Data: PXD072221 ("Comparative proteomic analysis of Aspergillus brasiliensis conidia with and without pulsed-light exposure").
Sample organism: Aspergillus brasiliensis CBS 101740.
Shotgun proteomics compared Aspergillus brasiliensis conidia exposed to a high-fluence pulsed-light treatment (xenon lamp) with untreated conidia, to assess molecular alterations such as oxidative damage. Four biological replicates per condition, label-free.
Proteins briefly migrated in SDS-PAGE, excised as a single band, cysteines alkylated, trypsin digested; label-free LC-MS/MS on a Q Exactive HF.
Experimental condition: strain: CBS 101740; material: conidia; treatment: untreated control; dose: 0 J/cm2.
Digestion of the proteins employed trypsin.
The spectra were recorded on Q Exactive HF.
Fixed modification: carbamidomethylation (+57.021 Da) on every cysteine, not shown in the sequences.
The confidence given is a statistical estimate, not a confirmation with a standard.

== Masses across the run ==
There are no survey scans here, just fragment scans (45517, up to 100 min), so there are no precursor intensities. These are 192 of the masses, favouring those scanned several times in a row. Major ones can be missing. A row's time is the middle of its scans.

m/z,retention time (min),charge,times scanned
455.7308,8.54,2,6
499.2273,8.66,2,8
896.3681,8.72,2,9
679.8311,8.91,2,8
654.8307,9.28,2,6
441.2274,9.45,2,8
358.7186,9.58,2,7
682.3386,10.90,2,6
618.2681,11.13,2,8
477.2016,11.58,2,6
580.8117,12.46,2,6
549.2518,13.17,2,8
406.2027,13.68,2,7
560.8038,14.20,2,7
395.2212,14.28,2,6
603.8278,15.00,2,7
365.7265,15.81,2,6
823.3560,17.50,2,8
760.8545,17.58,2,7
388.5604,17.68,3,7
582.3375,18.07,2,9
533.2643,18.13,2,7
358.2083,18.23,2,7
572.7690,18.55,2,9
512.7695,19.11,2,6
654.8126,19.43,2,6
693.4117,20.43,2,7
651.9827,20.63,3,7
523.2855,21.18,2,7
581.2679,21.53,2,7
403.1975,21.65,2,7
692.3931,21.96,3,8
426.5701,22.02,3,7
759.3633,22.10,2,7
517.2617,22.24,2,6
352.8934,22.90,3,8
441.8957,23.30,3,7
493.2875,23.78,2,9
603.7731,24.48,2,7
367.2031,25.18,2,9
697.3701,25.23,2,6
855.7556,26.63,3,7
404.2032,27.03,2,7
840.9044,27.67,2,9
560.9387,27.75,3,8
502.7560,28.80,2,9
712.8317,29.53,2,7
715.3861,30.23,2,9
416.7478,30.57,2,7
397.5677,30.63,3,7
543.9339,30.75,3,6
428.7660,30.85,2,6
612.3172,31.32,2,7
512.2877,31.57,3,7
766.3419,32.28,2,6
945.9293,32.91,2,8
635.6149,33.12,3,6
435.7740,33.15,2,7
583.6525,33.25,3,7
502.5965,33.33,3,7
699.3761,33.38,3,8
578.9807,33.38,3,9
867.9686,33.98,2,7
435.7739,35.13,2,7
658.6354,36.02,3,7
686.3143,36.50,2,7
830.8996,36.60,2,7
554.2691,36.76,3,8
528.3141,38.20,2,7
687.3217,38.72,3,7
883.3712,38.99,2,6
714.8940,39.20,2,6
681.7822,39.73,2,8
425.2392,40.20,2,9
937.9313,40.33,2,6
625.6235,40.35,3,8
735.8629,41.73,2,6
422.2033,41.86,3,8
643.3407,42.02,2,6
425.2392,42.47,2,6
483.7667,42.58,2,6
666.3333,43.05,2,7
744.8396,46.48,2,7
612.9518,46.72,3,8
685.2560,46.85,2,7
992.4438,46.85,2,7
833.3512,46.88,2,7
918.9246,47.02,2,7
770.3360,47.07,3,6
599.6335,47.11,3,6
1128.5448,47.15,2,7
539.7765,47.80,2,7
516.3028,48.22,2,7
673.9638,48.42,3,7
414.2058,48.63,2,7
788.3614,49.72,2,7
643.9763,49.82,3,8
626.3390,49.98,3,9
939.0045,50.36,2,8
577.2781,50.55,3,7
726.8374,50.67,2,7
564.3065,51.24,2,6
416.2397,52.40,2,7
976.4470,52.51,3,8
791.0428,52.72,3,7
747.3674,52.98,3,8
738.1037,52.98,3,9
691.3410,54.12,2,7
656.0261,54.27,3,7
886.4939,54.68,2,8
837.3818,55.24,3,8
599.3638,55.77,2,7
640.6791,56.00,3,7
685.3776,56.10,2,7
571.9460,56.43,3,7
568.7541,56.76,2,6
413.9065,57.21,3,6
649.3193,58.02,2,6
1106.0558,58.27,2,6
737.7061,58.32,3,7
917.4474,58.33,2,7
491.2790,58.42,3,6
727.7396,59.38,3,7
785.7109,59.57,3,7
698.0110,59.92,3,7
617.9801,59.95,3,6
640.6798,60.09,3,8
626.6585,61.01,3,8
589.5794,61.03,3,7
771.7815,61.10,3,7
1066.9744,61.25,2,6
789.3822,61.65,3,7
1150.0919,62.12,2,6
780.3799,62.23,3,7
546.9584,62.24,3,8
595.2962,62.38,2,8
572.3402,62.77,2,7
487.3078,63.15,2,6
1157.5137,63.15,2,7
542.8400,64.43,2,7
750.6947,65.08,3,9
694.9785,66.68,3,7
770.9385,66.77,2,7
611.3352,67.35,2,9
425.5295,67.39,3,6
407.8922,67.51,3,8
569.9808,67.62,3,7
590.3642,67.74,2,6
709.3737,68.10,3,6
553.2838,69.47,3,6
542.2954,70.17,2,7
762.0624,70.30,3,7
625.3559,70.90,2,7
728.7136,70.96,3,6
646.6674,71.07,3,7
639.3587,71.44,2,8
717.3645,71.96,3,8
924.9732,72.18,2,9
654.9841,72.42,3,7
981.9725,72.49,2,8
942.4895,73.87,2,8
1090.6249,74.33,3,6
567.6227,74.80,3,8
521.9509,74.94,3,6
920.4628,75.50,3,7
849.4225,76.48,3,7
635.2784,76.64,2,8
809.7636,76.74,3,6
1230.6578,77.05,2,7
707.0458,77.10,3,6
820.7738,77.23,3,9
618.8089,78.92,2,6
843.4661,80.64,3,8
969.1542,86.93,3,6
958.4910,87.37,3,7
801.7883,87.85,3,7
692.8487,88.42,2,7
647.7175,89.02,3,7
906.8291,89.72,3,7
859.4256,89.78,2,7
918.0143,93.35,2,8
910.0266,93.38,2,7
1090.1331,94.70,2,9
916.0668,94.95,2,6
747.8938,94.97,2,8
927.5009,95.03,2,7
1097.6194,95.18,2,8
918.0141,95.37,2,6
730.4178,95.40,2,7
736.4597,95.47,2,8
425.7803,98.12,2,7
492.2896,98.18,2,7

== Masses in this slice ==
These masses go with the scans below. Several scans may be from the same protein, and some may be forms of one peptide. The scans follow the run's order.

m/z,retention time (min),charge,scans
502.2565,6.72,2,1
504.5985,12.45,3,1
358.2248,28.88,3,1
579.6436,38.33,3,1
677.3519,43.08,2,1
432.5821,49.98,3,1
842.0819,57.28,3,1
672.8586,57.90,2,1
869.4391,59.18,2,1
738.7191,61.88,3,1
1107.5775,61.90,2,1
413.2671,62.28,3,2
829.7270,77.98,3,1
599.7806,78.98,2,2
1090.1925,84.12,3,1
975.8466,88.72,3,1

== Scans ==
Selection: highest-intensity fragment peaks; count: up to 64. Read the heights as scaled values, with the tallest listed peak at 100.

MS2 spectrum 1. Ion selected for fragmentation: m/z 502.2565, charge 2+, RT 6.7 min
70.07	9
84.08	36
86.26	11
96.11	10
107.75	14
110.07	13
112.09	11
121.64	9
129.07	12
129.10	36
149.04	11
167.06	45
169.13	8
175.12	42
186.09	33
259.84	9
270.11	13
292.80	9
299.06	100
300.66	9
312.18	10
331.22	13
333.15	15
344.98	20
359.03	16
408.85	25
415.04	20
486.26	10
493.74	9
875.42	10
Proposed sequence: KEEVDVER (possible, 60%)
Annotation:
175.12  y1
875.42  y7
486.26  b4
493.74  parent-NH3(2+)
84.08  imm K-NH3
112.09  imm R-NH3

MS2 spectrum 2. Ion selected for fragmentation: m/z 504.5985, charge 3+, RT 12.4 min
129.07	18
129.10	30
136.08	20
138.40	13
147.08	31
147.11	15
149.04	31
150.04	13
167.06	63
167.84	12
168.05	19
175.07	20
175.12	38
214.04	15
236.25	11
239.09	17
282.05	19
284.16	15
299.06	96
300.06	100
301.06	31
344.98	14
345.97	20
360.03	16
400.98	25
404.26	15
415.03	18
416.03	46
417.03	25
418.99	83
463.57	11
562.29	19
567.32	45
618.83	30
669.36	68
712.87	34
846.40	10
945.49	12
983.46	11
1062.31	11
Proposed sequence: SSTLDRDAVYTKR (confident, 99%)
Annotation:
175.12  y1
404.26  y3
567.32  y4
284.16  y4(2+)
562.29  y9(2+)
618.83  y10(2+)
669.36  y11(2+)
712.87  y12(2+)
175.07  b2
846.40  b8
147.08  a2
136.08  imm Y

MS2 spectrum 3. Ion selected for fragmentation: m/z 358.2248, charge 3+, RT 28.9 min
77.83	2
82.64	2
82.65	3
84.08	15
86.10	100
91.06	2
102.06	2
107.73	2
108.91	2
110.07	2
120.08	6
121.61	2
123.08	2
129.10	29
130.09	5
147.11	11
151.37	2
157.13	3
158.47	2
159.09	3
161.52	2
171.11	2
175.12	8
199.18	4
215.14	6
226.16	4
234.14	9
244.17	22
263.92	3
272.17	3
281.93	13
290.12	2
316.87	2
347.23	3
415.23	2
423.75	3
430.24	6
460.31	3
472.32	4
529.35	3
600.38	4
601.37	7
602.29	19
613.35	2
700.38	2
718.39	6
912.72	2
Proposed sequence: LLKEELLSK (confident, 99%)
Annotation:
147.11  y1
234.14  y2
347.23  y3
460.31  y4
718.39  y6
423.75  y7(2+)
613.35  b5
129.10  y1-H2O
130.09  y1-NH3
700.38  y6-H2O
415.23  y7-NH3(2+)
199.18  a2
84.08  imm K-NH3
86.10  imm L/I
102.06  imm E

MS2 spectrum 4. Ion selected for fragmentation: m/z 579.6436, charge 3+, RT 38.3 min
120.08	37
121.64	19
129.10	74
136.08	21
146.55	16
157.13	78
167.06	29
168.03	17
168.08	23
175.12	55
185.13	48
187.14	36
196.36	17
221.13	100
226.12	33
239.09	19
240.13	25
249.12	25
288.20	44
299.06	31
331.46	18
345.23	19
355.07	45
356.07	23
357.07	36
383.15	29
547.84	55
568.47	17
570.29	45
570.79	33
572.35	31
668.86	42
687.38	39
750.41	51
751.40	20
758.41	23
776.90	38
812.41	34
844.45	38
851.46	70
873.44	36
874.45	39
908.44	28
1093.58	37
Proposed sequence: LATDSGVNKTGLYELR (confident, 99%)
Annotation:
175.12  y1
288.20  y2
750.41  y6
851.46  y7
1093.58  y9
668.86  y12(2+)
776.90  y14(2+)
812.41  y15(2+)
185.13  b2
570.29  b12-H2O(2+)
570.79  b12-NH3(2+)
157.13  a2
136.08  imm Y
Apparently also in the isolation window: QGVDADINGLR (2+, m/z 579.30): y5 572.35, y6 687.38, y7 758.41, y8 873.44

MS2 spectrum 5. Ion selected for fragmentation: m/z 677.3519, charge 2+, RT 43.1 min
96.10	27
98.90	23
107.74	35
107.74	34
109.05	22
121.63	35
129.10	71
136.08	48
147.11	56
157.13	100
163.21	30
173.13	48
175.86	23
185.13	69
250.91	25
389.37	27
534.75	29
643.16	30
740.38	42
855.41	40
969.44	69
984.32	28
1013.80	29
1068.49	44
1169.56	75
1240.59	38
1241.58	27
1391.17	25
Proposed sequence: IASLNDSYETLK (confident, 99%)
Annotation:
147.11  y1
740.38  y6
855.41  y7
969.44  y8
1169.56  y10
1240.59  y11
185.13  b2
129.10  y1-H2O
157.13  a2
136.08  imm Y

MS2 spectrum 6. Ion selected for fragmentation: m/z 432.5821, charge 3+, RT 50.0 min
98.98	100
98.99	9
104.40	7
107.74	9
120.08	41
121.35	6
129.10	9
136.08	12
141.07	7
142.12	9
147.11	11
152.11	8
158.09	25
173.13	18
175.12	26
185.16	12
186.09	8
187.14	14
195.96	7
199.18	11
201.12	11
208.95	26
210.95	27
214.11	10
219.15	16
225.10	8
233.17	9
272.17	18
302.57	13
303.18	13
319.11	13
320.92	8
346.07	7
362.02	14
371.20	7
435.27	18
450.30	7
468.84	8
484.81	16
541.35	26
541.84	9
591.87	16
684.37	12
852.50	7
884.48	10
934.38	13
Proposed sequence: NALLSLAEISHK (probable, 90%)
Annotation:
147.11  y1
371.20  y3
684.37  y6
884.48  y8
186.09  b2
129.10  y1-H2O
158.09  a2

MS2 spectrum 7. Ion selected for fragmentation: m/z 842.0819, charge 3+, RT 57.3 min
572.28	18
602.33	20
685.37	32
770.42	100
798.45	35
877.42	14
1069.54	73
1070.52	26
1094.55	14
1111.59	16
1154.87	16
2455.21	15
Proposed sequence: AYLSHILPSETDQPSDPAAAVEGR (probable, 90%)
Annotation:
602.33  y6
770.42  y8
1069.54  y11
572.28  b5
685.37  b6
798.45  b7
1111.59  b10

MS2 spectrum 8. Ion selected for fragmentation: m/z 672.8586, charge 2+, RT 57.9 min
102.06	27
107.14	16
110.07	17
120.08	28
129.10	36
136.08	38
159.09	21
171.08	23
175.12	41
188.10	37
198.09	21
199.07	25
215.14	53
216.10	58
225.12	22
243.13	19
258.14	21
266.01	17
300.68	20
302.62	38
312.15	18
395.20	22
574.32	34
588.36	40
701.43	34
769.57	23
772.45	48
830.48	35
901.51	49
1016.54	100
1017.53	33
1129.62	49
Proposed sequence: NTLDAELTQIAR (confident, 99%)
Annotation:
175.12  y1
701.43  y6
830.48  y7
901.51  y8
1016.54  y9
1129.62  y10
216.10  b2
198.09  b2-H2O
199.07  b2-NH3
312.15  b3-NH3
188.10  a2
215.14  int TL
225.12  int EL-H2O
243.13  int EL
102.06  imm E

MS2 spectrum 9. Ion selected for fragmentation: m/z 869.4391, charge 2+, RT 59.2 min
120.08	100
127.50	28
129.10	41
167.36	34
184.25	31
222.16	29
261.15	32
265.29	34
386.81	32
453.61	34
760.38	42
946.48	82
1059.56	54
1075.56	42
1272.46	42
Proposed sequence: VSFNTEISVEQELNK picked at isotope +1 (probable, 90%)
Annotation:
261.15  y2
760.38  y6
946.48  y8
1059.56  y9
129.10  y1-H2O
120.08  imm F

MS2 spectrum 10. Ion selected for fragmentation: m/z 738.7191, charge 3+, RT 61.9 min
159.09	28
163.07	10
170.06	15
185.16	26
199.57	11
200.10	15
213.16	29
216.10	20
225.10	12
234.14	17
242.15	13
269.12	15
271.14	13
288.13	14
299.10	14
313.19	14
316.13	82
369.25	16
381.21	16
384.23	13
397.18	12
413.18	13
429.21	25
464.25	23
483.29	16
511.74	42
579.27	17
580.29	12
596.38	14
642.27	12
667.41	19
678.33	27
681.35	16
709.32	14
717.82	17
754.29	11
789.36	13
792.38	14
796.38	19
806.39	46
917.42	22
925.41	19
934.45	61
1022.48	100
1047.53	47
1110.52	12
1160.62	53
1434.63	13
Proposed sequence: VLAQALLAPGNGSPEDTAQFSK (probable, 90%)
Annotation:
234.14  y2
381.21  y3
681.35  y6
796.38  y7
925.41  y8
1022.48  y9
511.74  y9(2+)
1434.63  y14
717.82  y14(2+)
213.16  b2
483.29  b5
596.38  b6
709.32  y14-NH3(2+)
185.16  a2
269.12  int PGN
271.14  int AQA
313.19  int LAQ
369.25  int ALLA
642.27  int PEDTAQ
Apparently also in the isolation window: WELLQQVDTSTR (2+, m/z 738.38): b2 316.13, b3 429.21, y4 464.25, y5 579.27, y6 678.33, y7 806.39, y8 934.45, y9 1047.53, y10 1160.62

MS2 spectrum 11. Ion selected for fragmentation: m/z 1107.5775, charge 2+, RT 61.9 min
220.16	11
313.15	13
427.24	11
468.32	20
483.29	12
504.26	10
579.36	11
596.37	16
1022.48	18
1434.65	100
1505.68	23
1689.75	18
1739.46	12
Same neutral mass as scan 10, at another charge and at about the same time. Recurring here: that scan's b5, b6, y9 and y14.
Proposed sequence: VLAQALLAPGNGSPEDTAQFSK (possible, 60%)
Annotation:
1022.48  y9
1434.65  y14
1505.68  y15
483.29  b5
596.37  b6
579.36  b6-NH3

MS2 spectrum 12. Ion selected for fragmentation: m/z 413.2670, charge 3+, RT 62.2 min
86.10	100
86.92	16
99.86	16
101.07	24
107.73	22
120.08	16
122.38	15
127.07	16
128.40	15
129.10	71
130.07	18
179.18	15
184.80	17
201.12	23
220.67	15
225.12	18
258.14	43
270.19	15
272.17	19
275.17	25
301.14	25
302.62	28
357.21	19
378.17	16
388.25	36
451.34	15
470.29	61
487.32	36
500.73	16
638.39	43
Proposed sequence: DLKIPALVLQK (confident, 99%)
Annotation:
275.17  y2
388.25  y3
487.32  y4
357.21  b3
470.29  b4
638.39  b6
129.10  y1-H2O
258.14  y2-NH3
201.12  a2
86.10  imm L/I
101.07  imm Q

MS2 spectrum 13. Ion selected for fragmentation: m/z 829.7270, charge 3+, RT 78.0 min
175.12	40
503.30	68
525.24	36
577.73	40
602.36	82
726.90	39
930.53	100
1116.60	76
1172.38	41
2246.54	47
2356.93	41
Proposed sequence: NGHGYAQQDAEEAWSQIVSQLR (possible, 60%)
Annotation:
175.12  y1
503.30  y4
602.36  y5
930.53  y8
1116.60  y9
577.73  b11-NH3(2+)

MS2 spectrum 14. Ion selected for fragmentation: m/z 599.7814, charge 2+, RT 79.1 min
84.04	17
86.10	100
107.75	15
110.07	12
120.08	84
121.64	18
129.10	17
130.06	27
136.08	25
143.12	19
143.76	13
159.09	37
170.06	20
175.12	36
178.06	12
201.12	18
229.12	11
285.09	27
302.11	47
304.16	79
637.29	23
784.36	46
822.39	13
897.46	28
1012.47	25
Proposed sequence: WDIFFADER (confident, 99%)
Annotation:
175.12  y1
304.16  y2
637.29  y5
784.36  y6
1012.47  y8
302.11  b2
201.12  int DI-CO
229.12  int DI
84.04  imm E-H2O
86.10  imm L/I
120.08  imm F
159.09  imm W

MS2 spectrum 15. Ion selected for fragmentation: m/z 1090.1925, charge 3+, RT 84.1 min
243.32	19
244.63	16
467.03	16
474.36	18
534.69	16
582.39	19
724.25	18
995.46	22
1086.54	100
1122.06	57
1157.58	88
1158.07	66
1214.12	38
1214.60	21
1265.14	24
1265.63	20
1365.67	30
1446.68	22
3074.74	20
Proposed sequence: SSSEFSDTLAAPLASEIDELAERSESLEQR picked at isotope +1 (possible, 60%)
Annotation:
1086.54  y19(2+)
1122.06  y20(2+)
1157.58  y21(2+)
1214.12  y22(2+)
1365.67  y25(2+)
1446.68  b15-H2O

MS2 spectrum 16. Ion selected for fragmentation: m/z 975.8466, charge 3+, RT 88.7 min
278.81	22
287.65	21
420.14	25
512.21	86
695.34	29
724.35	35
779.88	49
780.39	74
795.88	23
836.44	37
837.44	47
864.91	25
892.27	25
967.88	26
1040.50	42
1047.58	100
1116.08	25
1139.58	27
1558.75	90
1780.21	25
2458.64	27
Proposed sequence: FGITEFPTFVLLPGGGQDPIIYDGELK picked at isotope +2 (probable, 90%)
Annotation:
724.35  y6
837.44  y7
1047.58  y9
1558.75  y15
779.88  y15(2+)
836.44  y16(2+)
695.34  b6
1040.50  b9
1139.58  b10
512.21  int PGGGQD

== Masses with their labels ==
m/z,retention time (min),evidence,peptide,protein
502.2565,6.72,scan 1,KEEVDVER (uncertain),"Ubiquitin carboxyl-terminal hydrolase (A0A1L9UE68), if the peptide is right"
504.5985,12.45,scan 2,SSTLDRDAVYTKR,Ubiquitin carboxyl-terminal hydrolase (A0A1L9UE68)
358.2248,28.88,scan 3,LLKEELLSK,6-phosphogluconolactonase (A0A1L9UTU5)
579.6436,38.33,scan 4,LATDSGVNKTGLYELR,Ubiquitin carboxyl-terminal hydrolase (A0A1L9UE68)
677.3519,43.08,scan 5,IASLNDSYETLK,V-type proton ATPase subunit a (A0A1L9UH64)
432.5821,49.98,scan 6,NALLSLAEISHK,protein disulfide-isomerase (A0A1L9UTU0)
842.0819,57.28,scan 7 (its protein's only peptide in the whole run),AYLSHILPSETDQPSDPAAAVEGR,Uncharacterized protein (A0A1L9U6K2) (rests on one peptide)
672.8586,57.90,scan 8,NTLDAELTQIAR,V-type proton ATPase subunit a (A0A1L9UH64)
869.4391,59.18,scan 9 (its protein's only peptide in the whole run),VSFNTEISVEQELNK picked at isotope +1,SSD domain-containing protein (A0A1L9V1V4) (rests on one peptide)
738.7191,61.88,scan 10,VLAQALLAPGNGSPEDTAQFSK,6-phosphogluconolactonase (A0A1L9UTU5)
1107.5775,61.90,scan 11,VLAQALLAPGNGSPEDTAQFSK (uncertain),"6-phosphogluconolactonase (A0A1L9UTU5), if the peptide is right"
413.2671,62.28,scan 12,DLKIPALVLQK,NADH-ubiquinone oxidoreductase chain 2 (A0A1L9U1B7)
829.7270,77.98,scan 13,NGHGYAQQDAEEAWSQIVSQLR (uncertain),"Ubiquitin carboxyl-terminal hydrolase (A0A1L9UE68), if the peptide is right"
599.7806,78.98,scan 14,WDIFFADER,6-phosphogluconolactonase (A0A1L9UTU5)
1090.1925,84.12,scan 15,SSSEFSDTLAAPLASEIDELAERSESLEQR picked at isotope +1 (uncertain),"V-type proton ATPase subunit a (A0A1L9UH64), if the peptide is right"
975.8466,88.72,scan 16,FGITEFPTFVLLPGGGQDPIIYDGELK picked at isotope +2,protein disulfide-isomerase (A0A1L9UTU0)

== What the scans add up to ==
- Scans 2 and 4: 2 peptides of Ubiquitin carboxyl-terminal hydrolase (ASPBRDRAFT_45288, A0A1L9UE68). These scans cover residues 314-326 and 483-498 of its 574 residues. Scans 1 and 13 may belong here too.
- Scans 3, 10 and 14: 3 peptides of 6-phosphogluconolactonase (ASPBRDRAFT_52938, A0A1L9UTU5). These scans cover residues 51-81 and 94-102 of its 266 residues. Scan 11 may belong here too.
- Scans 5 and 8: 2 peptides of V-type proton ATPase subunit a (ASPBRDRAFT_43912, A0A1L9UH64). These scans cover residues 114-125 and 301-312 of its 850 residues. Scan 15 may belong here too.
- Scans 6 and 16: 2 peptides of protein disulfide-isomerase (ASPBRDRAFT_205051, A0A1L9UTU0). These scans cover residues 207-233 and 336-347 of its 472 residues.